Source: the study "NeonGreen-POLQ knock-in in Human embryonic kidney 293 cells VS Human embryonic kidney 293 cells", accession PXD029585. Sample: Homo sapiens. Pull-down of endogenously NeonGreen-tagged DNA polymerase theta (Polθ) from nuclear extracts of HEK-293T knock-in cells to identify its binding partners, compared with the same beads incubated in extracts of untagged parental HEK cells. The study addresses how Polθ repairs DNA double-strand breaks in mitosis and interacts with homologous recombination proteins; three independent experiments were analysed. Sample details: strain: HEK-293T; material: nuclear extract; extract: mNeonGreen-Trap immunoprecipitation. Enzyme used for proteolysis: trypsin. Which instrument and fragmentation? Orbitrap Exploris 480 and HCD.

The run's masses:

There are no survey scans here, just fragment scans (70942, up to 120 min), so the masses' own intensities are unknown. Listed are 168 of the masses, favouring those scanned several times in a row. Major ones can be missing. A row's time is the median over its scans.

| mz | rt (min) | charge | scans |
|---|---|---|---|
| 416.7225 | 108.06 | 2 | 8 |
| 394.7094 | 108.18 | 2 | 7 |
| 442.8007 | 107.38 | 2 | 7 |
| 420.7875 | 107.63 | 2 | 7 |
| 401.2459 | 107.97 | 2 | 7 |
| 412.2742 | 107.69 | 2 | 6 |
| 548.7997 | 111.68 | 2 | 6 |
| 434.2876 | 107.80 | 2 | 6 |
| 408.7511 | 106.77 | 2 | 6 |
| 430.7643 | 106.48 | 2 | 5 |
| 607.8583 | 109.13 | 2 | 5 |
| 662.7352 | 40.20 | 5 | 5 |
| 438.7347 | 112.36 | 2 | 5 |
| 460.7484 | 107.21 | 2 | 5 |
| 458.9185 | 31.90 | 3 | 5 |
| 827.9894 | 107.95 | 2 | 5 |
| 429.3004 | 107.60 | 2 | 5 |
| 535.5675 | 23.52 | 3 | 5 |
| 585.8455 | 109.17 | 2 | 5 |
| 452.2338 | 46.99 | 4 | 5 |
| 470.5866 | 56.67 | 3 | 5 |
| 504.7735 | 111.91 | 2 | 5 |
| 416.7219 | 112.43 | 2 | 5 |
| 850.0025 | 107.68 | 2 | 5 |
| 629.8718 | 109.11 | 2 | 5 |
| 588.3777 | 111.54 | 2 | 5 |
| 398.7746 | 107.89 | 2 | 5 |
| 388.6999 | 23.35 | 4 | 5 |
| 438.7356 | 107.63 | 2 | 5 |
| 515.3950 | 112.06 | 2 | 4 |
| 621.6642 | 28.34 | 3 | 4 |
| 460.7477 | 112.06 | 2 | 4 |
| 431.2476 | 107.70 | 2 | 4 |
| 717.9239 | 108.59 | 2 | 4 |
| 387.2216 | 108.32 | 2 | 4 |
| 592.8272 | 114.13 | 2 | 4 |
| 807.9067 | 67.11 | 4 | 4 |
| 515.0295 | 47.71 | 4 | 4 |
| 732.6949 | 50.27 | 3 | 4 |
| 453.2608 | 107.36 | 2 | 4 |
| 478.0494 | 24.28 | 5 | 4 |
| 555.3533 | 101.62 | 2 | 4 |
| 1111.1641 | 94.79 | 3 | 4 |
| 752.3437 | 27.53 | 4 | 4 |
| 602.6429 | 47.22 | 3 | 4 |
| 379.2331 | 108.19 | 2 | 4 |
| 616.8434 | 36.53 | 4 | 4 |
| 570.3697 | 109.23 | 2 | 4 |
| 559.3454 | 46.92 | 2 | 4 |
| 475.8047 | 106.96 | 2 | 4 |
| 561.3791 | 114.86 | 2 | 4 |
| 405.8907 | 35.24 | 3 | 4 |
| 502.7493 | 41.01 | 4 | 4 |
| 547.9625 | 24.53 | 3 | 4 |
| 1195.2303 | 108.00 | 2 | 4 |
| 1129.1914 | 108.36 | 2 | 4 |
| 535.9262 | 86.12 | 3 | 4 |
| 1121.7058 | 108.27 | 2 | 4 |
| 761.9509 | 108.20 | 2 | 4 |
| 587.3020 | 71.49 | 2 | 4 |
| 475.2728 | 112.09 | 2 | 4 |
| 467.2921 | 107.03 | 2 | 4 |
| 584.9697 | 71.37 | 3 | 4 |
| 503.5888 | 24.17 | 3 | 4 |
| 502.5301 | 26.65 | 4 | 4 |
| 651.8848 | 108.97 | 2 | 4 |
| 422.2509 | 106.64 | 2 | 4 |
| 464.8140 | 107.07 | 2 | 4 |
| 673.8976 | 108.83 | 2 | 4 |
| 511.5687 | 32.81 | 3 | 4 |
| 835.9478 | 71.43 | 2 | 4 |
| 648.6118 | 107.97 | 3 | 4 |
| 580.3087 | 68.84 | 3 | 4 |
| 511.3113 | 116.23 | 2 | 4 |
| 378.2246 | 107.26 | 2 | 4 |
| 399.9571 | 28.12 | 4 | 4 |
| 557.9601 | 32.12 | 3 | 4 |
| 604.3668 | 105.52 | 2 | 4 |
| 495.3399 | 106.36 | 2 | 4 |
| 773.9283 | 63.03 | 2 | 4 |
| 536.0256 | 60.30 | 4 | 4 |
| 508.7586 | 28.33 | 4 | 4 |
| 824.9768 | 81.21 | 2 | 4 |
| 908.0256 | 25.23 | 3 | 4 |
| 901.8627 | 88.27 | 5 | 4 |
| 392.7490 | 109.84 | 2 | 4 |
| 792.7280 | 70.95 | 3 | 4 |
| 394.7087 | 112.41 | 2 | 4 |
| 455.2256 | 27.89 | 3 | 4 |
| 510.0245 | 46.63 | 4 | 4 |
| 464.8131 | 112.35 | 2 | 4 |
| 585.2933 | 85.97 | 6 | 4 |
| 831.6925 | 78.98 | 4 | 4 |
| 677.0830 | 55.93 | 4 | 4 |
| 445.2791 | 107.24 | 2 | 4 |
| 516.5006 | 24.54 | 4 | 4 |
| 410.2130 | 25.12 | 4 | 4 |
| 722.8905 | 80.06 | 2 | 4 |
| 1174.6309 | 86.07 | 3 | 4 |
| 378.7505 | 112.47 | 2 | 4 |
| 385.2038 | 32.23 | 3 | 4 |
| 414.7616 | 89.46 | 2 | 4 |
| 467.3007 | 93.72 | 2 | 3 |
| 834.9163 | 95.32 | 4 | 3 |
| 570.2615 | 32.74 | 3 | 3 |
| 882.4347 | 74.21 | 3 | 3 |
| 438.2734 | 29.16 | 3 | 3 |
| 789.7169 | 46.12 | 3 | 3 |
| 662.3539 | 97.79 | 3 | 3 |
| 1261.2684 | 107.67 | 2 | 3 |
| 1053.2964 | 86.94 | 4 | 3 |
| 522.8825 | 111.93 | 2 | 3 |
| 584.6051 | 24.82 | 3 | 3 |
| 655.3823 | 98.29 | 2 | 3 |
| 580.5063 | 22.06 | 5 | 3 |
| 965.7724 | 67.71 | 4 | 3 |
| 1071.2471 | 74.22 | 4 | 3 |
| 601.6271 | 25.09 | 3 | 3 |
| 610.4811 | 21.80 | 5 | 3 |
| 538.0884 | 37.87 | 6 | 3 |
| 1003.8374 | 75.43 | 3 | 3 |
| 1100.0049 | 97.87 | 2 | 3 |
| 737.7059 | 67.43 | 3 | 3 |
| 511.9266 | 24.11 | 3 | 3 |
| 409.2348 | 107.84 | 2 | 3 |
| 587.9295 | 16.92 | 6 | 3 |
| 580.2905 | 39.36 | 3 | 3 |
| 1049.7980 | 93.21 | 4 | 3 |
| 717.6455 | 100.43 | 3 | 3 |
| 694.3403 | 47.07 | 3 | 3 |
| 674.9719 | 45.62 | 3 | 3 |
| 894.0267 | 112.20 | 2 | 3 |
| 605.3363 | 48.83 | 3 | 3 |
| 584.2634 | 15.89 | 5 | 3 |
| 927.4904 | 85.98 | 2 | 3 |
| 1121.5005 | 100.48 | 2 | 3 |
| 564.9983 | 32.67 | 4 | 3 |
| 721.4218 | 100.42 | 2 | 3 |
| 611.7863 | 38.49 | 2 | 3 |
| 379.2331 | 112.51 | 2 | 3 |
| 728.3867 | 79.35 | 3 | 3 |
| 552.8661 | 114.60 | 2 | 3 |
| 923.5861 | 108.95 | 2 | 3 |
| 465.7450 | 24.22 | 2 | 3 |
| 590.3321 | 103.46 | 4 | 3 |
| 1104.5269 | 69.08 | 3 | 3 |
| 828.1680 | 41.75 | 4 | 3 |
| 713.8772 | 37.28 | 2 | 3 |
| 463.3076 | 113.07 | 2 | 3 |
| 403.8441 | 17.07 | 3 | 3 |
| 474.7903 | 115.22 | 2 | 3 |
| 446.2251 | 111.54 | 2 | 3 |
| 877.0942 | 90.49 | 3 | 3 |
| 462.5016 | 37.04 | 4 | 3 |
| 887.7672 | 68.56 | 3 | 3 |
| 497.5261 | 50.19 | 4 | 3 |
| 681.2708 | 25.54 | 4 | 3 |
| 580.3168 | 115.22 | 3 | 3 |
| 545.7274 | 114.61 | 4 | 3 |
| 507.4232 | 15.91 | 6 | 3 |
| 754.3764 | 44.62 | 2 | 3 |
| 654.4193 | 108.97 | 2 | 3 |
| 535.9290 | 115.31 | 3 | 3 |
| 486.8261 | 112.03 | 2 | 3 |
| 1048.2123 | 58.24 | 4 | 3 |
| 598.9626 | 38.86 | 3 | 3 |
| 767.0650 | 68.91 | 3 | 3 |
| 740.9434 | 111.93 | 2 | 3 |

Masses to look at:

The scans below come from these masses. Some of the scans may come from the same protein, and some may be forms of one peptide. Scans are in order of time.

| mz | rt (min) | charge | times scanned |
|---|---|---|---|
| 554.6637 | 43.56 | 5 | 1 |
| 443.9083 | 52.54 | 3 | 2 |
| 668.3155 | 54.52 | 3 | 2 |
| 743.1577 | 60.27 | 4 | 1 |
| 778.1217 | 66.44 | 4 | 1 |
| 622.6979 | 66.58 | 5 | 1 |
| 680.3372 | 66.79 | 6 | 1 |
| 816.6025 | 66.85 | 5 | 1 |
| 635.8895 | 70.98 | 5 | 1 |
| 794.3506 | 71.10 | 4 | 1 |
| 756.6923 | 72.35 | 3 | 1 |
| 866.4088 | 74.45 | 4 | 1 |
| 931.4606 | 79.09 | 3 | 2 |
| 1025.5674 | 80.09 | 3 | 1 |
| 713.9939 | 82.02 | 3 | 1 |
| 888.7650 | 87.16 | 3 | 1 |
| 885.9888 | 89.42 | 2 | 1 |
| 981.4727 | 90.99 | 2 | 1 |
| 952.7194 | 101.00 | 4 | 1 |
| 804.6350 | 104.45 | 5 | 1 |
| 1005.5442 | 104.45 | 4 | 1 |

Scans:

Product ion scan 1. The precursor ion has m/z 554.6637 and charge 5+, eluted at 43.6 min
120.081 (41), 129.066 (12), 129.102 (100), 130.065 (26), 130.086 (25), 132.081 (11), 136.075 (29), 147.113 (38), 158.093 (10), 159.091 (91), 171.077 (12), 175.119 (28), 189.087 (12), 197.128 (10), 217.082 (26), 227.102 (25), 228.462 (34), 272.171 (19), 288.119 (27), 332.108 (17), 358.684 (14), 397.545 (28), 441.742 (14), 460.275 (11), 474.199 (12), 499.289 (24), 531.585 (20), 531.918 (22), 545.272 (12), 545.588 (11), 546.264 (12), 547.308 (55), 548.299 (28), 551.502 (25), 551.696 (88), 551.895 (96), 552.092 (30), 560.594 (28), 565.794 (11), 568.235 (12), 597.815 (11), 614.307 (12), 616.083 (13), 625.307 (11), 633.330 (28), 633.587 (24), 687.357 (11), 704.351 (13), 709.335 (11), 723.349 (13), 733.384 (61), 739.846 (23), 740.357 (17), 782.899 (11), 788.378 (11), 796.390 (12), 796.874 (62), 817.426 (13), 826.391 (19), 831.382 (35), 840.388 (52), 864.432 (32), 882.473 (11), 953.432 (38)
Matched peaks: 129.102 -> y_1-H2O+, 159.091 -> W immonium, 796.874 -> b_15++, 733.384 -> y_6+, 547.308 -> y_5+, 840.388 -> b_16++, 147.113 -> y_1+, 953.432 -> b_18++, 831.382 -> b_16-H2O++, 864.432 -> y_7+, 560.594 -> b_16+++, 288.119 -> internal-SEA, 217.082 -> b_2+, 130.086 -> y_1-NH3+, 739.846 -> b_14++, 531.918 -> b_15+++ isotope, 531.585 -> b_15+++, 332.108 -> b_3+, 358.684 -> y_6-NH3++, 189.087 -> a_2+, 568.235 -> b_5+, 474.199 -> internal-WSEA, 460.275 -> y_4+
Match: TDDVHAKDNTRPGANSPEMWSEAIK
P(correct): 90%

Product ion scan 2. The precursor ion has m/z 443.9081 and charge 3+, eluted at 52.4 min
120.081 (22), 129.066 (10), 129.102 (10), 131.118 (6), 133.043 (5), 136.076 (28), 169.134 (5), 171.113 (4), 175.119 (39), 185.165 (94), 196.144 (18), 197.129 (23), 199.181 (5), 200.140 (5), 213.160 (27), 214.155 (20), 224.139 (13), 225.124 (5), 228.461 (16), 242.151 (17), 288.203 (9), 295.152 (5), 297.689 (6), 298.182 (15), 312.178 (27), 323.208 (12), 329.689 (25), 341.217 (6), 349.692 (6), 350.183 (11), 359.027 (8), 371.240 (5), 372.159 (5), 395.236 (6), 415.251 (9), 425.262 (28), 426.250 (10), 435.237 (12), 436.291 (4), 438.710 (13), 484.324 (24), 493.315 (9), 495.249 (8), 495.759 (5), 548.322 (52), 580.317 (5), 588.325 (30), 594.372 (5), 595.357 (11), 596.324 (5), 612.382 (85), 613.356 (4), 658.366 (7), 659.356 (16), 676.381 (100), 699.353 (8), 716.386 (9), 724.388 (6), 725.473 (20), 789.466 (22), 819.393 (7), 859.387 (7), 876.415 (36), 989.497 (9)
Matched peaks: 175.119 -> y_1+, 876.415 -> y_7+, 588.325 -> y_4+, 425.262 -> y_3+, 136.076 -> Y immonium, 312.178 -> y_2+, 214.155 -> a_2+, 242.151 -> b_2+, 438.710 -> y_7++, 224.139 -> b_2-H2O+, 323.208 -> b_3-H2O+, 350.183 -> y_5-NH3++, 493.315 -> b_5-H2O+, 989.497 -> y_8+, 716.386 -> y_5+, 495.249 -> y_8++, 699.353 -> y_5-NH3+, 819.393 -> y_6+, 859.387 -> y_7-NH3+, 724.388 -> b_7-H2O+, 341.217 -> b_3+, 596.324 -> b_6-H2O+, 295.152 -> y_2-NH3+, 225.124 -> b_2-NH3+, 436.291 -> b_4-H2O+
Match: QIVLGCQYLHR
P(correct): 99%
Apparently also in the isolation window: VLQLM(+15.99)LR, 2+, precursor 444.77. Ions: 213.160 -> b_2+, 288.203 -> y_2+, 435.237 -> y_3+, 548.322 -> y_4+, 676.381 -> y_5+, 789.466 -> y_6+

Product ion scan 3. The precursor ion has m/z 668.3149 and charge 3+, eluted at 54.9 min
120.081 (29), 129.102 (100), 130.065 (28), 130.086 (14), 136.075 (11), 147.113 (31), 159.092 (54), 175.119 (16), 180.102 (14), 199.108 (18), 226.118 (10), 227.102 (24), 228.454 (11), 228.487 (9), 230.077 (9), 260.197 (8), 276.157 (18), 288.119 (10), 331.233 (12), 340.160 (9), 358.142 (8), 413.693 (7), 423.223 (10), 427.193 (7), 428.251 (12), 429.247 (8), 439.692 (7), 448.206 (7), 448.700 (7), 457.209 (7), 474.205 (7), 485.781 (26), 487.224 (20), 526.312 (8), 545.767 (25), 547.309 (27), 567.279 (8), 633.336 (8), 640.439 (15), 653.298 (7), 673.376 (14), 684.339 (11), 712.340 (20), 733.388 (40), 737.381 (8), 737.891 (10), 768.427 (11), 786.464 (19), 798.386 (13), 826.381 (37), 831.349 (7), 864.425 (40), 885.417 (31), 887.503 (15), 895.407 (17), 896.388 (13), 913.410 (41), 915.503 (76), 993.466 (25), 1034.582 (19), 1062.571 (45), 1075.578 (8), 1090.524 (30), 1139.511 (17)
Relative to scan 1, the neutral mass is about 766.36 Da lighter. The peaks in common include scan 1's y_1+, y_5+, y_6+ and y_7+. Shifted by that mass, divided by the ion's charge: scan 1's b_15++ to 413.693 (b_8++ here), b_16++ to 457.209 (b_9++ here).
Matched peaks: 129.102 -> y_1-H2O+, 159.092 -> W immonium, 913.410 -> b_9+, 733.388 -> y_6+, 864.425 -> y_7+, 826.381 -> b_8+, 147.113 -> y_1+, 885.417 -> a_9+, 1090.524 -> y_9+, 547.309 -> y_5+, 545.767 -> y_9++, 993.466 -> y_8+, 227.102 -> internal-PE, 487.224 -> b_4+, 712.340 -> b_7+, 199.108 -> internal-PE-CO, 1139.511 -> b_11+, 895.407 -> b_9-H2O+, 130.086 -> y_1-NH3+, 896.388 -> b_9-NH3+, 798.386 -> a_8+, 331.233 -> y_3+, 684.339 -> a_7+, 288.119 -> internal-SEA, 226.118 -> internal-PGA, 230.077 -> b_2+, 340.160 -> internal-PGAN, 260.197 -> y_2+, 358.142 -> internal-PEM, 448.206 -> b_9-H2O++, 457.209 -> b_9++, 448.700 -> b_9-NH3++, 427.193 -> internal-PGANS, 413.693 -> b_8++
Match: DNTRPGANSPEMWSEAIK
P(correct): 99%

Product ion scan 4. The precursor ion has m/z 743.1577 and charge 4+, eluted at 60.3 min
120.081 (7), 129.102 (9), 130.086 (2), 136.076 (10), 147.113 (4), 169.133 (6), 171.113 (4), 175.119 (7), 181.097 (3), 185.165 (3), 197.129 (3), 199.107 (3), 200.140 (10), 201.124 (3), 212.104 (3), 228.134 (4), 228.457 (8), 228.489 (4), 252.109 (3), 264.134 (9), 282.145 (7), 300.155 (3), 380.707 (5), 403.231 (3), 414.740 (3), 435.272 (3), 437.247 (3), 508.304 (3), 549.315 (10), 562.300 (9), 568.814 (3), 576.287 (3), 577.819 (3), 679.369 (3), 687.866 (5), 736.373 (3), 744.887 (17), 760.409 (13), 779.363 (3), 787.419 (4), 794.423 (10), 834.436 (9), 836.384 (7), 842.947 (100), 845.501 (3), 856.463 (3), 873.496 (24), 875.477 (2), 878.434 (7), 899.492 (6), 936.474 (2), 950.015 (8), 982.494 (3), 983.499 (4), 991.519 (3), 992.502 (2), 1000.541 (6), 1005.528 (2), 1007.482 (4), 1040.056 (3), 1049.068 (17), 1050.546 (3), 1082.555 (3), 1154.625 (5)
Matched peaks: 842.947 -> y_14++, 873.496 -> b_8+, 1049.068 -> y_18++, 744.887 -> y_12++, 760.409 -> b_7+, 136.076 -> Y immonium, 549.315 -> b_5+, 794.423 -> y_13++, 200.140 -> internal-NL-CO, 562.300 -> y_14+++, 834.436 -> y_14-NH3++, 950.015 -> y_16++, 175.119 -> y_1+, 282.145 -> internal-PTT-H2O, 169.133 -> internal-PV-CO, 899.492 -> y_15++, 1000.541 -> y_17++, 687.866 -> y_11++, 1154.625 -> b_11-H2O+, 380.707 -> b_7++, 228.134 -> internal-NL, 787.419 -> y_6-NH3+, 171.113 -> internal-PT-CO, 181.097 -> internal-PT-H2O, 856.463 -> b_8-NH3+, 199.107 -> internal-PT, 300.155 -> internal-PTT, 197.129 -> internal-PV, 1040.056 -> y_18-H2O++, 577.819 -> b_11-H2O++, 252.109 -> internal-HN, 435.272 -> b_4+, 845.501 -> a_8+, 437.247 -> b_8++, 212.104 -> internal-NP, 736.373 -> y_12-NH3++
Match: LAIHNPNLPTTLPVNSQNIQPVRYNR
P(correct): 90%

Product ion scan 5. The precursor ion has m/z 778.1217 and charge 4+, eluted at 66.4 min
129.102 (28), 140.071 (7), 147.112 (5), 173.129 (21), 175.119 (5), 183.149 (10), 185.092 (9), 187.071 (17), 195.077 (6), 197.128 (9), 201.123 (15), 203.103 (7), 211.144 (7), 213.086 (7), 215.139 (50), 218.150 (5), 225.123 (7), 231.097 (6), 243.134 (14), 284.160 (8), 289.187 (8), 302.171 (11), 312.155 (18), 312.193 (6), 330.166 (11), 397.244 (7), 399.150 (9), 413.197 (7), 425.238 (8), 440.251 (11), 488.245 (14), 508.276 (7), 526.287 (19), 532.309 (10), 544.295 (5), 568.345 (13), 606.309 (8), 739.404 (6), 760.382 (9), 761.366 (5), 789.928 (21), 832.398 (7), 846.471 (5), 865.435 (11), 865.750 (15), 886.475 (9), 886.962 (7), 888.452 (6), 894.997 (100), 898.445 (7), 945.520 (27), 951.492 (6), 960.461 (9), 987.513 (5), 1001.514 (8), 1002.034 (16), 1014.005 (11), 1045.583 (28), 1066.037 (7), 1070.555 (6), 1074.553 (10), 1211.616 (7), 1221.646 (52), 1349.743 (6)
Matched peaks: 488.245 -> y_4+, 1014.005 -> y_18++, 1074.553 -> y_10+, 960.461 -> y_26+++, 399.150 -> b_4-H2O+, 606.309 -> y_11++, 203.103 -> a_2+, 213.086 -> b_2-H2O+, 1211.616 -> y_11+, 832.398 -> y_22+++, 898.445 -> y_24+++, 231.097 -> b_2+, 1070.555 -> y_19++, 888.452 -> y_8+, 175.119 -> y_1+, 987.513 -> y_9+
Match: ETGEVVDCHLSDMLQQLHSVNASKPSER
P(correct): 90%
Apparently also in the isolation window: ELSLTPITGAKPSATGYLGSVAAK, 3+, precursor 778.10. Ions: 147.112 -> y_1+, 218.150 -> y_2+, 243.134 -> b_2+, 289.187 -> y_3+, 330.166 -> b_3+, 532.309 -> y_6+, 544.295 -> b_5+, 1221.646 -> y_13+, 1349.743 -> y_14+

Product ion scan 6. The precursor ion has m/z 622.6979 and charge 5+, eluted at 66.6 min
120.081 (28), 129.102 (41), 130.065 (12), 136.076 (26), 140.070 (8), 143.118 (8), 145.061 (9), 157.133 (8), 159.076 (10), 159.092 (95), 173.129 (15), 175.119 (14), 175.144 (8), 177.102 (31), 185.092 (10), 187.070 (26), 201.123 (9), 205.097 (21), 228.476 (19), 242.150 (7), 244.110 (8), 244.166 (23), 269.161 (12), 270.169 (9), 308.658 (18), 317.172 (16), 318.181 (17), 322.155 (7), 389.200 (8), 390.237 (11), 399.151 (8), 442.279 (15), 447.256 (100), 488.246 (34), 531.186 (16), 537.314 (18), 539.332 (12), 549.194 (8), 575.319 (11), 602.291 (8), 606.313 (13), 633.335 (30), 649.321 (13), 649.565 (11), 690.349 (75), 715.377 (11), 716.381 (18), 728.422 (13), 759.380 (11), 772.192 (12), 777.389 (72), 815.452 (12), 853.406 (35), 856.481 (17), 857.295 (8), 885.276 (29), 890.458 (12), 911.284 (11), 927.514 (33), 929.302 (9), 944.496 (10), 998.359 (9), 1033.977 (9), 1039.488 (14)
Same neutral mass as scan 5, in a different charge state and at about the same time. Shared peaks include that scan's y_1+, y_4+ and y_11++.
Matched peaks: 488.246 -> y_4+, 175.119 -> y_1+, 606.313 -> y_11++, 399.151 -> b_4-H2O+
Match: ETGEVVDCHLSDMLQQLHSVNASKPSER
P(correct): 60%
Next best: none of these (40%)
Apparently also in the isolation window: GFLAQEELLPK, 2+, precursor 622.85. Ions: 205.097 -> b_2+, 244.166 -> y_2+, 318.181 -> b_3+, 728.422 -> y_6+, 856.481 -> y_7+, 927.514 -> y_8+

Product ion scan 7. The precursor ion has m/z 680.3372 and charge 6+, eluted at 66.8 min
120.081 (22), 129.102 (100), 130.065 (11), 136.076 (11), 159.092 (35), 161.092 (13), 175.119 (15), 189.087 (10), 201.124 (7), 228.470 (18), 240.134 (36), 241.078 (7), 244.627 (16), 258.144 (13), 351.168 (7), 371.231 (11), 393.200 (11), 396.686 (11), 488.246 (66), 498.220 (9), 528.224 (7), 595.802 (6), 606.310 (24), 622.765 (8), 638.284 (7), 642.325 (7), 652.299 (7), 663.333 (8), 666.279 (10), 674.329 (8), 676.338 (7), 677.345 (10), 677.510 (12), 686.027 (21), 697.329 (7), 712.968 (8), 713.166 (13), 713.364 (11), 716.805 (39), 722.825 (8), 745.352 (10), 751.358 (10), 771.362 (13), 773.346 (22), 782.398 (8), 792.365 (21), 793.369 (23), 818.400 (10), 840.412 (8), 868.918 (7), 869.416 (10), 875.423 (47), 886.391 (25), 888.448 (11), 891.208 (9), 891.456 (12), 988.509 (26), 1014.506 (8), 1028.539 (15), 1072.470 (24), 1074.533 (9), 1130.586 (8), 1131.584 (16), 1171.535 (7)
Matched peaks: 488.246 -> y_4+, 875.423 -> b_23+++, 240.134 -> b_2-H2O+, 606.310 -> y_11++, 244.627 -> y_4++, 175.119 -> y_1+, 258.144 -> b_2+, 888.448 -> y_8+, 751.358 -> b_20+++, 498.220 -> b_4-H2O+, 782.398 -> b_14-H2O++, 840.412 -> b_15-NH3++, 676.338 -> y_18+++
Match: EKEEPVVRETGEVVDCHLSDMLQQLHSVNASKPSER at M+1
P(correct): 85%
Next best: none of these (15%)

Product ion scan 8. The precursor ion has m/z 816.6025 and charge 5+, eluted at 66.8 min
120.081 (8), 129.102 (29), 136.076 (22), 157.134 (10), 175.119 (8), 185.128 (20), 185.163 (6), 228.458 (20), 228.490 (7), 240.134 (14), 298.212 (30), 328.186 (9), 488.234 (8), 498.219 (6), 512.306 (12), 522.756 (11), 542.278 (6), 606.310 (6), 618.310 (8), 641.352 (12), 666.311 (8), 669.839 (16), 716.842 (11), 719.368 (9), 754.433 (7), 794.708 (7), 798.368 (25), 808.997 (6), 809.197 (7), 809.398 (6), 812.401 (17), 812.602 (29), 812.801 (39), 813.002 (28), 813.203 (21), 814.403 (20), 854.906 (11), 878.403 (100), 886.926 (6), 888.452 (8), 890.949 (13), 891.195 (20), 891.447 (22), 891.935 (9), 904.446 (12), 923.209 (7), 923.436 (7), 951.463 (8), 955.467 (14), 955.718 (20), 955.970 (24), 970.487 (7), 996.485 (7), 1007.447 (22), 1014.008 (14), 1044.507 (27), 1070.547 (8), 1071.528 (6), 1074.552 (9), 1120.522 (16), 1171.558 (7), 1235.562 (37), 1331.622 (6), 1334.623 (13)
Matched peaks: 812.801 -> precursor-NH3^5 isotope, 812.602 -> precursor-NH3^5, 813.002 -> precursor-NH3^5 2nd isotope, 813.203 -> precursor-NH3^5 3rd isotope, 812.401 -> precursor-H2O^5, 240.134 -> b_2-H2O+, 1014.008 -> y_18++, 1074.552 -> y_10+, 175.119 -> y_1+, 888.452 -> y_8+, 1070.547 -> y_19++, 970.487 -> y_17++, 606.310 -> y_11++, 498.219 -> b_4-H2O+
Match: EKEEPVVRETGEVVDCHLSDMLQQLHSVNASKPSER at M+3
P(correct): 60%
Next best: none of these (40%)

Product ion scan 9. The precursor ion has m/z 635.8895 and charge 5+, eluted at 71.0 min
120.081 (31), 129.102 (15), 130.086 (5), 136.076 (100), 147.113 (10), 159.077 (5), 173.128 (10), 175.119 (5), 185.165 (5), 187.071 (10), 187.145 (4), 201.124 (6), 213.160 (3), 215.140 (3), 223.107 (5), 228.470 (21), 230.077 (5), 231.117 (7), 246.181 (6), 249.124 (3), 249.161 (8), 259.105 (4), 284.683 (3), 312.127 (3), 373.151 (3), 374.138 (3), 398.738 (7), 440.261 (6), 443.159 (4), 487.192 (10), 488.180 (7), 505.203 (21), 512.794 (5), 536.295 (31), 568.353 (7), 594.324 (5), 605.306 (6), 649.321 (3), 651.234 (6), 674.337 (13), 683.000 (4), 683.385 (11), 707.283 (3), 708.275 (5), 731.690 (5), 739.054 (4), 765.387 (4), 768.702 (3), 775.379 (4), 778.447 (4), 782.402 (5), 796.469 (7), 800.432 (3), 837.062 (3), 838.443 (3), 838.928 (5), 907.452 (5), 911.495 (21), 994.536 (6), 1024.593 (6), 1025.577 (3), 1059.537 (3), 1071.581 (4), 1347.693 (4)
Matched peaks: 136.076 -> Y immonium, 120.081 -> F immonium, 228.470 -> y_6+++, 911.495 -> y_8+, 505.203 -> b_4+, 129.102 -> y_1-H2O+, 674.337 -> y_12++, 683.385 -> y_6+, 487.192 -> b_4-H2O+, 187.071 -> internal-GE, 147.113 -> y_1+, 568.353 -> y_5+, 796.469 -> y_7+, 398.738 -> y_7++, 488.180 -> b_4-NH3+, 605.306 -> y_16+++, 1024.593 -> y_9+, 651.234 -> b_5-NH3+, 440.261 -> y_4+, 246.181 -> y_2+, 731.690 -> y_19+++, 130.086 -> y_1-NH3+, 159.077 -> internal-GE-CO, 512.794 -> y_9++, 594.324 -> y_10++, 838.928 -> y_15++, 230.077 -> internal-DN, 708.275 -> b_6-NH3+, 907.452 -> y_16++, 187.145 -> internal-TI-CO, 1347.693 -> y_12+, 259.105 -> b_2-NH3+, 778.447 -> y_7-H2O+, 374.138 -> b_3-NH3+, 373.151 -> b_3-H2O+, 249.124 -> internal-FT, 284.683 -> y_5++, 215.140 -> internal-TI, 707.283 -> b_6-H2O+
Match: QFDNYGEEFTMHDTIGCYLDIDKGHVK
P(correct): 99%

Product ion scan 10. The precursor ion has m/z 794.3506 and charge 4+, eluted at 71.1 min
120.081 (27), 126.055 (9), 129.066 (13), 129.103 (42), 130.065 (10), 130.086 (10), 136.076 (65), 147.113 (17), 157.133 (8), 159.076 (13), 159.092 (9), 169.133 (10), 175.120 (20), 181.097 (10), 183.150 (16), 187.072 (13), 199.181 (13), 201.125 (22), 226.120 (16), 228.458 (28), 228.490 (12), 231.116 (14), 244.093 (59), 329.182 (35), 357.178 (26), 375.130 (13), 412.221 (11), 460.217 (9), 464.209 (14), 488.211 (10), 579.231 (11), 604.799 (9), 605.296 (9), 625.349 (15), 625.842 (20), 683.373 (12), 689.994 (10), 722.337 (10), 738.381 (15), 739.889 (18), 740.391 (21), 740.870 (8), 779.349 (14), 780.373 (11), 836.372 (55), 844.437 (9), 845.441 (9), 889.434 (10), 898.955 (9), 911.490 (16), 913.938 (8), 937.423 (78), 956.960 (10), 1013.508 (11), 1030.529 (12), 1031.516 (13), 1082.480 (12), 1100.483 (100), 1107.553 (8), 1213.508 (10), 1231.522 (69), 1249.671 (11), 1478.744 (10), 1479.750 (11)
Relative to scan 9, this peptide measures about 1.04 Da lighter. Recurring here: that scan's y_1+, y_6+, y_8+ and y_16+++.
Matched peaks: 136.076 -> Y immonium, 129.103 -> y_1-H2O+, 120.081 -> F immonium, 147.113 -> y_1+, 911.490 -> y_8+, 231.116 -> a_2+, 683.373 -> y_6+, 130.086 -> y_1-NH3+, 605.296 -> y_16+++
Match: (-17.03)-QFDNYGEEFTM(+15.99)HDTIGCYLDIDKGHVK
P(correct): 60%
Next best: none of these (40%)

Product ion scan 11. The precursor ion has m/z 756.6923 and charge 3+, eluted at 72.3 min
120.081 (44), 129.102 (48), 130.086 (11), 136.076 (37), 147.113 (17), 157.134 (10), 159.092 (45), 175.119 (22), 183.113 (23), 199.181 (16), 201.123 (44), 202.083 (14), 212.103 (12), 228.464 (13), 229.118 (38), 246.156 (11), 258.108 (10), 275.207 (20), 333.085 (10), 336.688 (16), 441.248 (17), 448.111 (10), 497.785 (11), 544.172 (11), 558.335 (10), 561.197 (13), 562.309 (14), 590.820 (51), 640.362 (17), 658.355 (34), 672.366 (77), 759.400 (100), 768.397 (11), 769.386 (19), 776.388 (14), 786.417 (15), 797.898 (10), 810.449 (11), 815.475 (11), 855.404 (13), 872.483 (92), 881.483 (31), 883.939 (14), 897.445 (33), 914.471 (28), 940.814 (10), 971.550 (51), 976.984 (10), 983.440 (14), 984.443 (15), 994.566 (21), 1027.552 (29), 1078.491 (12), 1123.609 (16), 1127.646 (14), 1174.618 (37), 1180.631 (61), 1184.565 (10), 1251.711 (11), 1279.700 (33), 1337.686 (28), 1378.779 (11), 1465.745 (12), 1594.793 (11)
Matched peaks: 129.102 -> y_1-H2O+, 201.123 -> a_2+, 120.081 -> F immonium, 229.118 -> b_2+, 1174.618 -> y_11+, 136.076 -> Y immonium, 658.355 -> y_7+, 897.445 -> y_9-NH3+, 1027.552 -> y_10+, 914.471 -> y_9+, 1337.686 -> y_12+, 275.207 -> y_2+, 769.386 -> y_8-NH3+, 147.113 -> y_1+, 786.417 -> y_8+, 561.197 -> b_5+, 212.103 -> internal-GGP, 1465.745 -> y_13+, 1594.793 -> y_14+, 130.086 -> y_1-NH3+, 768.397 -> y_8-H2O+, 544.172 -> b_5-NH3+, 333.085 -> internal-CDN, 448.111 -> internal-DCDN, 797.898 -> y_14++
Match: IDCDNLEQYFIQQGGGPDKK
P(correct): 99%

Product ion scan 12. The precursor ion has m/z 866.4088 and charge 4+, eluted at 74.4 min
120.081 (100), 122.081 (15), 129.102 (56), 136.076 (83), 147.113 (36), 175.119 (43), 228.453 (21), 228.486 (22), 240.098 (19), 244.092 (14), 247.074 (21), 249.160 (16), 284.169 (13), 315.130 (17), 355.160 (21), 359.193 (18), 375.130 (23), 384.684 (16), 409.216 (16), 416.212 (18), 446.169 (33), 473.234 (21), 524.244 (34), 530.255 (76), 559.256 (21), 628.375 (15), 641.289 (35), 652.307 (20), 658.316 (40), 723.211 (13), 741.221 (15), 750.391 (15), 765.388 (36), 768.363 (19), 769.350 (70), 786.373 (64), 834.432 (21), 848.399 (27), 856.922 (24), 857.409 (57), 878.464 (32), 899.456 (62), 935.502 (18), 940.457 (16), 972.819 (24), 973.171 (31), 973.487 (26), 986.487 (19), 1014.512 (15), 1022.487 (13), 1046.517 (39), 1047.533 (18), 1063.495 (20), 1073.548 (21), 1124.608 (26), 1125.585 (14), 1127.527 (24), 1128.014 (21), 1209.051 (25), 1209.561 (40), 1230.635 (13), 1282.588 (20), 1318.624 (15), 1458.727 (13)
Matched peaks: 120.081 -> F immonium, 136.076 -> Y immonium, 530.255 -> y_6+, 769.350 -> y_8-NH3+, 786.373 -> y_8+, 899.456 -> y_9+, 129.102 -> y_1-H2O+, 658.316 -> y_7+, 1209.561 -> b_20++ isotope, 1046.517 -> y_10+, 147.113 -> y_1+, 641.289 -> y_7-NH3+, 446.169 -> internal-CDNL, 1209.051 -> b_20++, 1127.527 -> b_19++, 473.234 -> y_5+, 1282.588 -> b_21++, 1063.495 -> b_18++, 768.363 -> y_8-H2O+, 416.212 -> y_4+, 359.193 -> y_3+, 315.130 -> internal-DQA, 384.684 -> y_8-H2O++, 244.092 -> internal-DQ
Match: M(+15.99)DQAIIFCRTKIDCDNLEQYFIQQGGGPDK
P(correct): 90%

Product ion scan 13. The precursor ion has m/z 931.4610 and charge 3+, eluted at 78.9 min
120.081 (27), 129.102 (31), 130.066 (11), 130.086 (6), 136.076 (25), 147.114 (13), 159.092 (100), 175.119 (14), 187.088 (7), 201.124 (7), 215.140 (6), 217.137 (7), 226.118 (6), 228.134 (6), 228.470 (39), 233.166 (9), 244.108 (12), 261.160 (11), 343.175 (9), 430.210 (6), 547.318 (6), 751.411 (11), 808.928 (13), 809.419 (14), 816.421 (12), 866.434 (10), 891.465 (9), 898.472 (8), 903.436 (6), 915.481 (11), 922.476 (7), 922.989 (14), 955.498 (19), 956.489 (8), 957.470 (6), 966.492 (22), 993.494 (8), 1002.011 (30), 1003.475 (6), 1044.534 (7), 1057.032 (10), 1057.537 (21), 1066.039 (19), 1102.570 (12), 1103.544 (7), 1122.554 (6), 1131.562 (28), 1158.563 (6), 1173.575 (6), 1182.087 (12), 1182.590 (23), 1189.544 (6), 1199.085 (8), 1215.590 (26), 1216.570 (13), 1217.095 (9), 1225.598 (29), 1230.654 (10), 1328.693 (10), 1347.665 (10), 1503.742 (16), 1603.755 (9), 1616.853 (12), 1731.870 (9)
Matched peaks: 159.092 -> W immonium, 129.102 -> a_2+, 1002.011 -> y_20++, 1225.598 -> y_24++, 1131.562 -> y_22++, 120.081 -> F immonium, 1182.590 -> y_23++ isotope, 966.492 -> y_19++, 1057.537 -> y_21-NH3++, 1066.039 -> y_21++, 955.498 -> y_10+, 1503.742 -> y_15+, 922.989 -> y_18++, 147.114 -> y_1+, 808.928 -> y_16++, 1182.087 -> y_23++, 1102.570 -> y_11+, 1616.853 -> y_16+, 244.108 -> internal-GW, 751.411 -> y_8+, 1057.032 -> y_21-H2O++, 1230.654 -> y_12+, 866.434 -> y_17++, 1217.095 -> y_24-NH3++, 343.175 -> b_3+, 1731.870 -> y_17+, 993.494 -> y_20-NH3++, 898.472 -> y_9+, 201.124 -> internal-SL, 430.210 -> b_4+, 1173.575 -> y_23-NH3++, 130.086 -> y_1-NH3+, 547.318 -> y_6+, 1122.554 -> y_22-H2O++
Match: VGWSTMQASLDLGTDKFGFGFGGTGKK
P(correct): 99%

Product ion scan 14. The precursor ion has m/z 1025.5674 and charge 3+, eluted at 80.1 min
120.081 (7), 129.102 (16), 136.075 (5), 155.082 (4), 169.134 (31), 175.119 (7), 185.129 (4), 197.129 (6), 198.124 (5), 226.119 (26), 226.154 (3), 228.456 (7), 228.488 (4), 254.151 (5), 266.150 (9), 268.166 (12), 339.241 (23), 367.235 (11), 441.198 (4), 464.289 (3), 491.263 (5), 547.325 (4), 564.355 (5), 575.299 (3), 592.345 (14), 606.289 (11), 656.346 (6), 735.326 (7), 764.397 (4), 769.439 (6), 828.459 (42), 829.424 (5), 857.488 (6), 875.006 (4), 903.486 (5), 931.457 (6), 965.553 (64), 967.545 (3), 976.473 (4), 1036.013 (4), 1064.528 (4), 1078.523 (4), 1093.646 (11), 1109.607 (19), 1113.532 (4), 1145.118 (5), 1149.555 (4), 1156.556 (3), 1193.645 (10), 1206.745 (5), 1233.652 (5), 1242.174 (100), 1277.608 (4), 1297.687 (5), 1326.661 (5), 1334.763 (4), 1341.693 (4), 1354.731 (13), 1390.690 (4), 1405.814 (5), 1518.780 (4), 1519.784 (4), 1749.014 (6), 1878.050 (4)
Matched peaks: 1242.174 -> y_24++, 965.553 -> y_10+, 169.134 -> internal-PV-CO, 226.119 -> internal-PQ, 339.241 -> a_4+, 1109.607 -> y_21++, 592.345 -> b_6+, 1354.731 -> y_26++, 268.166 -> b_3+, 1093.646 -> y_11+, 367.235 -> b_4+, 606.289 -> internal-PPAPQD, 1193.645 -> y_23++, 266.150 -> internal-PPA, 175.119 -> y_1+, 120.081 -> F immonium, 656.346 -> y_7+, 197.129 -> internal-PV, 857.488 -> b_9+, 769.439 -> y_8+, 1749.014 -> y_17+, 491.263 -> internal-PQPPA, 1297.687 -> y_25-NH3++, 1145.118 -> y_22++, 1326.661 -> b_13+, 1233.652 -> y_24-NH3++, 198.124 -> internal-PQ-CO, 1206.745 -> y_12+, 1405.814 -> y_14+, 254.151 -> internal-GPV, 875.006 -> y_17++, 441.198 -> internal-DEPV, 1878.050 -> y_18+, 547.325 -> y_11++, 155.082 -> internal-GP, 226.154 -> internal-KP, 464.289 -> b_5+
Match: LGPVPQPPAPQDEPVFAQLKPVLGAANPAR
P(correct): 99%

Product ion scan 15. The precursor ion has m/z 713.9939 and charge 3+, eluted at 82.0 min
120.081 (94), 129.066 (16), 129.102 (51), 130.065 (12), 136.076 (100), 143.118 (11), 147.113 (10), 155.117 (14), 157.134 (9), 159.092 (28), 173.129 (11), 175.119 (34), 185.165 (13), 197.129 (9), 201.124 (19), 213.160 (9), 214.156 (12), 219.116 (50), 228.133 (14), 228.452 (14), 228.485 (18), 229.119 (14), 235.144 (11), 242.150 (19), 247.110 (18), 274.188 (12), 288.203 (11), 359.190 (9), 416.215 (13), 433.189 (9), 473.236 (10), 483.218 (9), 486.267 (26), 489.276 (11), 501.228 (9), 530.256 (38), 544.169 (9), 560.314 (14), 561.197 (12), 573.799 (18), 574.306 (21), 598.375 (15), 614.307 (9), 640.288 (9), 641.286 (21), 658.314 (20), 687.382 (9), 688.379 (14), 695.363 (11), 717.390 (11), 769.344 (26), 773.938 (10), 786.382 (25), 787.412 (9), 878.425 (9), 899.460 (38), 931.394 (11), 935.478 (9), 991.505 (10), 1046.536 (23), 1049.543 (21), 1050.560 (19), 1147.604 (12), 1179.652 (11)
Compared with scan 11, this peptide measures about 128.10 Da lighter. Recurring here: scan 11's b_2+, b_5+ and y_1+. Moved by the same mass: that scan's y_7+ to 530.256 (y_6+ here), y_8+ to 658.314 (y_7+ here), y_9+ to 786.382 (y_8+ here), y_10+ to 899.460 (y_9+ here), y_11+ to 1046.536 (y_10+ here).
Matched peaks: 136.076 -> Y immonium, 120.081 -> F immonium, 129.102 -> y_1-H2O+, 530.256 -> y_6+, 899.460 -> y_9+, 769.344 -> y_8-NH3+, 786.382 -> y_8+, 1046.536 -> y_10+, 641.286 -> y_7-NH3+, 658.314 -> y_7+, 242.150 -> internal-IQ, 201.124 -> a_2+, 229.119 -> b_2+, 228.133 -> internal-NL, 416.215 -> y_4+, 561.197 -> b_5+, 214.156 -> internal-IQ-CO, 931.394 -> b_8+, 473.236 -> y_5+, 147.113 -> y_1+, 359.190 -> y_3+, 544.169 -> b_5-NH3+
Match: IDCDNLEQYFIQQGGGPDK
P(correct): 99%

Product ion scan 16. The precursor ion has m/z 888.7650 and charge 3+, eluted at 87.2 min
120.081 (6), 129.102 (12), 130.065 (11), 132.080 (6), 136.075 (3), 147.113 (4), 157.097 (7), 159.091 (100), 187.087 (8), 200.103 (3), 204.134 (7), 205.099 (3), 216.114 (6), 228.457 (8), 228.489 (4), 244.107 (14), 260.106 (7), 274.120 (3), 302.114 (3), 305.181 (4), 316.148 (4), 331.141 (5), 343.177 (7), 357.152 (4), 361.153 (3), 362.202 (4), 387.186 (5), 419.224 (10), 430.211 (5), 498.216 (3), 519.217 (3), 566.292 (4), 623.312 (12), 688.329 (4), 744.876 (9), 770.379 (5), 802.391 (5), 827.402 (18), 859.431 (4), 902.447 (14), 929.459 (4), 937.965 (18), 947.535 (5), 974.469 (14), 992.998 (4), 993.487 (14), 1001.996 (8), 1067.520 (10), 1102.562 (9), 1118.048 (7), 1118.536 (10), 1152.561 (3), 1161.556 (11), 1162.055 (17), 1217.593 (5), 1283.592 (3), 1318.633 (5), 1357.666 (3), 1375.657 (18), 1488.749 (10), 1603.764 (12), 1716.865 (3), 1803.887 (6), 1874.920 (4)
Relative to scan 13, this peptide measures about 128.09 Da lighter. The peaks in common include that scan's b_3+, b_4+ and y_1+. Moved by the same mass: that scan's y_6+ to 419.224 (y_5+ here), y_8+ to 623.312 (y_7+ here), y_9+ to 770.379 (y_8+ here), y_10+ to 827.402 (y_9+ here), y_11+ to 974.469 (y_10+ here).
Matched peaks: 159.091 -> W immonium, 827.402 -> y_9+, 1375.657 -> y_14+, 937.965 -> y_19++, 1162.055 -> y_23++ isotope, 902.447 -> y_18++, 244.107 -> internal-GW, 993.487 -> y_20-NH3++, 974.469 -> y_10+, 623.312 -> y_7+, 129.102 -> a_2+, 1603.764 -> y_16+, 1161.556 -> y_23++, 1067.520 -> y_21++, 1488.749 -> y_15+, 419.224 -> y_5+, 744.876 -> y_15++, 1102.562 -> y_11+, 1001.996 -> y_20++, 204.134 -> y_2+, 343.177 -> b_3+, 157.097 -> b_2+, 1118.048 -> y_22++, 260.106 -> internal-MQ, 120.081 -> F immonium, 1803.887 -> y_18+, 216.114 -> internal-GW-CO, 331.141 -> internal-GWS, 387.186 -> internal-ASLD, 1217.593 -> y_12+, 770.379 -> y_8+, 802.391 -> y_16++, 1318.633 -> y_13+, 430.211 -> b_4+, 566.292 -> y_6+, 305.181 -> y_3+, 316.148 -> internal-SLD, 362.202 -> y_4+, 688.329 -> y_14++, 147.113 -> y_1+, 1874.920 -> y_19+, 929.459 -> y_19-NH3++, 992.998 -> y_20-H2O++, 1716.865 -> y_17+, 361.153 -> internal-TMQ, 274.120 -> internal-WS, 205.099 -> internal-FG, 200.103 -> internal-QA
Match: VGWSTMQASLDLGTDKFGFGFGGTGK
P(correct): 99%

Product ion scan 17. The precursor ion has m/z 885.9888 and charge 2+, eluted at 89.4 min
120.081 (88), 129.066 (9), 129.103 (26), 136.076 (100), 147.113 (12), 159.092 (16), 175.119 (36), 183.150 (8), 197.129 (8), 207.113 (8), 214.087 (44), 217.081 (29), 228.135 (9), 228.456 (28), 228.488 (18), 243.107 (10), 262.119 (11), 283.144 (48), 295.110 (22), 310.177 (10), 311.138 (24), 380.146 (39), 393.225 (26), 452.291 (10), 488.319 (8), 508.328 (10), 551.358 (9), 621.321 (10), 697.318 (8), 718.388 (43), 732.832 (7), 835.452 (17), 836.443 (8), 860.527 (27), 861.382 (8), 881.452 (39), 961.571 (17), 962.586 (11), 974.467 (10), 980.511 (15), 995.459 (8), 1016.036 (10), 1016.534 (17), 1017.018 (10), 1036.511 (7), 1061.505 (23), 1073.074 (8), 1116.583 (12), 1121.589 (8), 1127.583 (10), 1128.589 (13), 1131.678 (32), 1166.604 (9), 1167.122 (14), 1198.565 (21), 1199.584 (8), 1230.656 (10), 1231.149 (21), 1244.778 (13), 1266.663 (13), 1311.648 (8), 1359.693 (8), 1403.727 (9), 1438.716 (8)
Matched peaks: 136.076 -> Y immonium, 120.081 -> F immonium, 380.146 -> b_3+, 1131.678 -> y_11+, 217.081 -> b_2+, 860.527 -> y_8+, 129.103 -> y_1-H2O+, 961.571 -> y_9+, 147.113 -> y_1+, 310.177 -> y_2+, 551.358 -> internal-PVGVVV, 697.318 -> b_6+
Match: SEYFLGLTPVGVVVYK
P(correct): 99%

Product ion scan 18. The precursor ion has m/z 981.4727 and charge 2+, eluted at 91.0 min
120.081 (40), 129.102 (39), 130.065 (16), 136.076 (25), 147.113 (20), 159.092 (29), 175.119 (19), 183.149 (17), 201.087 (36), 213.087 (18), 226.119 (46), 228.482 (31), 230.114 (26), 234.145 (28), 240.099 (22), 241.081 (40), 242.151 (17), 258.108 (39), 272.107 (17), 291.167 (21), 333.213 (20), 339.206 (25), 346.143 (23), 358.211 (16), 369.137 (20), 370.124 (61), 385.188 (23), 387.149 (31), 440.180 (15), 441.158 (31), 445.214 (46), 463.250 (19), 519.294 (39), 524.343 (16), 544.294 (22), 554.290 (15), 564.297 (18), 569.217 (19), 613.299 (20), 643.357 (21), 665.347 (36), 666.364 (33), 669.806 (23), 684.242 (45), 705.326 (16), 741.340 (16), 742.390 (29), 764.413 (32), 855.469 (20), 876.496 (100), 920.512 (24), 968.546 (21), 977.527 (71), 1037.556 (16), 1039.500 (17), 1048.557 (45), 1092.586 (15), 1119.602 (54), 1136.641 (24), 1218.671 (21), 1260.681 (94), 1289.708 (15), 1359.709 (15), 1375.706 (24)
Matched peaks: 876.496 -> y_7+, 1260.681 -> y_11+, 370.124 -> b_3-NH3+, 684.242 -> b_6-H2O+, 241.081 -> b_2-NH3+, 120.081 -> F immonium, 519.294 -> y_4+, 258.108 -> b_2+, 129.102 -> y_1-H2O+, 201.087 -> internal-EA, 666.364 -> y_5+, 441.158 -> b_4-NH3+, 387.149 -> b_3+, 159.092 -> W immonium, 234.145 -> y_2+, 230.114 -> a_2+, 1375.706 -> y_12+, 385.188 -> internal-PACI, 544.294 -> internal-PIFW, 240.099 -> b_2-H2O+, 643.357 -> internal-PIFWV, 369.137 -> b_3-H2O+, 147.113 -> y_1+, 333.213 -> y_3+, 569.217 -> b_5-H2O+, 213.087 -> internal-DP, 272.107 -> internal-PAC, 358.211 -> internal-PIF, 440.180 -> b_4-H2O+, 1092.586 -> y_9+
Match: QEEAEDPACIPIFWVSK
P(correct): 99%

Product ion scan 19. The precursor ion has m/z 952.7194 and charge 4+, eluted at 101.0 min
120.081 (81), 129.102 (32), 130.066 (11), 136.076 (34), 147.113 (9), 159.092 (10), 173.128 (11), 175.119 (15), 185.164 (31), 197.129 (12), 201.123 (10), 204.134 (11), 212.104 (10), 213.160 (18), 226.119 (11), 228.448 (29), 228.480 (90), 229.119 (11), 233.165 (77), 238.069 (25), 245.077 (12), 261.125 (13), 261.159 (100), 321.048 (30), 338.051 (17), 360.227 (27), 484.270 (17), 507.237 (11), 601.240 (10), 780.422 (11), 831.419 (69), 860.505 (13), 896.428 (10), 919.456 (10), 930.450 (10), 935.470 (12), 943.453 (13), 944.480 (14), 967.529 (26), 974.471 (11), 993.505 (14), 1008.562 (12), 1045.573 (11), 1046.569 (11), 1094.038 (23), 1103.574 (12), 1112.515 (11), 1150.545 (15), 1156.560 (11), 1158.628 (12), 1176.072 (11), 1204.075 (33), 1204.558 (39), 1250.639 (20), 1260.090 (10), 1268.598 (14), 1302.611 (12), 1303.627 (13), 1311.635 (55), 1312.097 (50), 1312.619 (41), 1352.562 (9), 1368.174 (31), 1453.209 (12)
Matched peaks: 261.159 -> b_2+, 120.081 -> F immonium, 233.165 -> a_2+, 831.419 -> y_8+, 1311.635 -> b_23++, 136.076 -> Y immonium, 1204.075 -> y_21++, 129.102 -> y_1-H2O+, 1368.174 -> y_24++, 185.164 -> internal-LV-CO, 360.227 -> b_3+, 1094.038 -> y_19++, 213.160 -> internal-LV, 1302.611 -> b_23-H2O++, 245.077 -> internal-DE, 1453.209 -> y_26++, 173.128 -> internal-LS-CO, 229.119 -> internal-LD, 1112.515 -> y_30+++, 507.237 -> y_5+, 226.119 -> internal-PQ, 204.134 -> y_2+, 201.123 -> internal-LS, 919.456 -> y_16++, 147.113 -> y_1+
Match: FLVLDEADGLLSQGYSDFINRMHNQIPQVTSDGK
P(correct): 90%

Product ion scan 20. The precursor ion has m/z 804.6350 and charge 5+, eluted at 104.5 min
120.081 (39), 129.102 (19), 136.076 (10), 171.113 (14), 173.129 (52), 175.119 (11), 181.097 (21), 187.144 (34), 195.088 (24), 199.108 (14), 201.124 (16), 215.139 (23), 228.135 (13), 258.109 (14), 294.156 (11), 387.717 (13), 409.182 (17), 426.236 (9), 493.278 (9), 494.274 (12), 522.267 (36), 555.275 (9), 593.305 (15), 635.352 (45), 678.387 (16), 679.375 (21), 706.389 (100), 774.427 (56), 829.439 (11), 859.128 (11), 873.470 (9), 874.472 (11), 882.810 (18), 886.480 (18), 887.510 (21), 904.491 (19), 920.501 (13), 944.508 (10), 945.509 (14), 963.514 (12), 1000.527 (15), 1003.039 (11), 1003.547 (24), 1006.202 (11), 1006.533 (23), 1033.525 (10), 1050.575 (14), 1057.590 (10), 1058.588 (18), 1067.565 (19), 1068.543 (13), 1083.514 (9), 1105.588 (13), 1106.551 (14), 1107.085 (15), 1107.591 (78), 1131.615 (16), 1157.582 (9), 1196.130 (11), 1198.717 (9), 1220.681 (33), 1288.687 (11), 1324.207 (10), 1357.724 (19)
Matched peaks: 706.389 -> b_7+, 1107.591 -> y_9+, 774.427 -> y_6+, 173.129 -> internal-TV-CO, 635.352 -> b_6+, 120.081 -> F immonium, 522.267 -> b_5+, 1220.681 -> y_10+, 195.088 -> b_2+, 1003.547 -> y_17++ isotope, 1006.533 -> y_26+++ isotope, 181.097 -> internal-PT-H2O, 679.375 -> y_11++, 887.510 -> y_7+, 1067.565 -> y_18++, 904.491 -> b_9+, 886.480 -> b_9-H2O+, 882.810 -> y_23+++, 409.182 -> b_4+, 1131.615 -> b_11+, 201.124 -> internal-TV, 258.109 -> internal-QE, 1050.575 -> y_8+, 199.108 -> internal-PT, 171.113 -> internal-LG, 387.717 -> y_6++, 228.135 -> internal-VQ, 920.501 -> y_24+++, 494.274 -> a_5+, 963.514 -> y_25+++, 1196.130 -> y_20++, 294.156 -> b_3+, 1006.202 -> y_26+++, 1003.039 -> y_17++, 859.128 -> y_22+++, 175.119 -> y_1+, 136.076 -> Y immonium, 493.278 -> b_10-H2O++, 426.236 -> internal-PTVQ, 555.275 -> internal-PTVQE
Match: GHVDILAPTVQELAALEKEAQTSFLHLGYLPNQLFR
P(correct): 99%

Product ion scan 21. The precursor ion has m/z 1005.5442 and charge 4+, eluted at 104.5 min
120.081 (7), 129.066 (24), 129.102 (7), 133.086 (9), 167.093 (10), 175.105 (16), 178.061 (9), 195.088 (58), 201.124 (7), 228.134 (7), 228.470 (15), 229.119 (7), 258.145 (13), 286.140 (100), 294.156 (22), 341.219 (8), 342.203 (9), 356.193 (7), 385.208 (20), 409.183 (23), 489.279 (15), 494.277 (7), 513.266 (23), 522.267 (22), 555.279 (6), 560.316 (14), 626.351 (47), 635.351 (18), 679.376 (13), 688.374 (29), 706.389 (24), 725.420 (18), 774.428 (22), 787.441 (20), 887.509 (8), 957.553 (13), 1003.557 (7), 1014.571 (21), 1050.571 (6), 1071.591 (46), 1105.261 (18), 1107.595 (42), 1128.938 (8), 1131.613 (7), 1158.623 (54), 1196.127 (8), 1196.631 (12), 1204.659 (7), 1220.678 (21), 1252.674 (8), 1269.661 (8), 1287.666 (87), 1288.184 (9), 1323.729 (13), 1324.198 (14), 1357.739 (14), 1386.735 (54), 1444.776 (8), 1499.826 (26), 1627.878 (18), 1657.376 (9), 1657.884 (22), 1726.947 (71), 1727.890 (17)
The same neutral mass as scan 20, in a different charge state and at about the same time. The peaks in common include that scan's b_11+, y_6+, y_7+, y_8+, y_9+, y_10+, y_11++ and y_20++.
Matched peaks: 195.088 -> b_2+, 1107.595 -> y_9+, 688.374 -> b_7-H2O+, 706.389 -> b_7+, 409.183 -> b_4+, 294.156 -> b_3+, 774.428 -> y_6+, 522.267 -> b_5+, 1657.884 -> y_29++ isotope, 1220.678 -> y_10+, 385.208 -> internal-ELAA, 635.351 -> b_6+, 1105.261 -> y_29+++, 1357.739 -> y_11+, 679.376 -> y_11++, 1196.631 -> y_20++ isotope, 167.093 -> a_2+, 342.203 -> internal-DIL, 1288.184 -> y_22++, 1657.376 -> y_29++, 1444.776 -> b_14+, 1252.674 -> y_21++, 1128.938 -> y_30+++, 887.509 -> y_7+, 1196.127 -> y_20++, 356.193 -> internal-NQL, 1131.613 -> b_11+, 120.081 -> F immonium, 1003.557 -> b_10+, 555.279 -> internal-PTVQE, 1050.571 -> y_8+
Match: GHVDILAPTVQELAALEKEAQTSFLHLGYLPNQLFR
P(correct): 99%

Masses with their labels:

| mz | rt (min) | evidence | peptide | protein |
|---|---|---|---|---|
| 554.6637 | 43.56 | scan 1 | TDDVHAKDNTRPGANSPEMWSEAIK | DDX1 |
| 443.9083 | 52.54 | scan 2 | QIVLGCQYLHR | PLK1 |
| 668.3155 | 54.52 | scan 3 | DNTRPGANSPEMWSEAIK | DDX1 |
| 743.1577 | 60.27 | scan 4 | LAIHNPNLPTTLPVNSQNIQPVRYNR | KLF5 |
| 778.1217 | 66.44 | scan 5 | ETGEVVDCHLSDMLQQLHSVNASKPSER | PLK1 |
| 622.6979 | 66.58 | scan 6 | ETGEVVDCHLSDMLQQLHSVNASKPSER (uncertain) | PLK1, if the peptide is right |
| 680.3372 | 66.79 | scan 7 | EKEEPVVRETGEVVDCHLSDMLQQLHSVNASKPSER at M+1 | PLK1 |
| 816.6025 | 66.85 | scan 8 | EKEEPVVRETGEVVDCHLSDMLQQLHSVNASKPSER at M+3 (uncertain) | PLK1, if the peptide is right |
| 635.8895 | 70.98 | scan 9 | QFDNYGEEFTMHDTIGCYLDIDKGHVK | DDX1 |
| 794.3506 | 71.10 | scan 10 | (-17.03)-QFDNYGEEFTM(+15.99)HDTIGCYLDIDKGHVK (uncertain) | DDX1, if the peptide is right |
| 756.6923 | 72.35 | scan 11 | IDCDNLEQYFIQQGGGPDKK | DDX1 |
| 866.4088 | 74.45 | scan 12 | M(+15.99)DQAIIFCRTKIDCDNLEQYFIQQGGGPDK | DDX1 |
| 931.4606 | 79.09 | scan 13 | VGWSTMQASLDLGTDKFGFGFGGTGKK | DDX1 |
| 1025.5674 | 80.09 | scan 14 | LGPVPQPPAPQDEPVFAQLKPVLGAANPAR | KLF5 |
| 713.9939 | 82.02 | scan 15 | IDCDNLEQYFIQQGGGPDK | DDX1 |
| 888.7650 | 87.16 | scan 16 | VGWSTMQASLDLGTDKFGFGFGGTGK | DDX1 |
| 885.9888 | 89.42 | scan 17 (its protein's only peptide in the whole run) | SEYFLGLTPVGVVVYK | EPB41L4A (rests on one peptide) |
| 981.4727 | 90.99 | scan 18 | QEEAEDPACIPIFWVSK | PLK1 |
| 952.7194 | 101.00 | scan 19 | FLVLDEADGLLSQGYSDFINRMHNQIPQVTSDGK | DDX1 |
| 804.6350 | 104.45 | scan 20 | GHVDILAPTVQELAALEKEAQTSFLHLGYLPNQLFR | DDX1 |
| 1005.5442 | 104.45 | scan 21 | GHVDILAPTVQELAALEKEAQTSFLHLGYLPNQLFR | DDX1 |

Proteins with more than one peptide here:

- Scans 1, 3, 9, 11, 12, 13, 15, 16, 19, 20 and 21: 10 peptides of ATP-dependent RNA helicase DDX1 (DDX1, Q92499). These scans cover residues 147-173, 178-204, 366-399, 466-490, 506-536 and 703-738 of its 740 residues. Scan 10 may belong here too.
- Scans 2, 5, 7 and 18: 4 peptides of Serine/threonine-protein kinase PLK1 (PLK1, P53350). These scans cover residues 159-169, 357-392 and 397-413 of its 603 residues. Scans 6 and 8 may belong here too.
- Scans 4 and 14: 2 peptides of Krueppel-like factor 5 (KLF5, Q13887). These scans cover residues 12-41 and 336-361 of its 457 residues.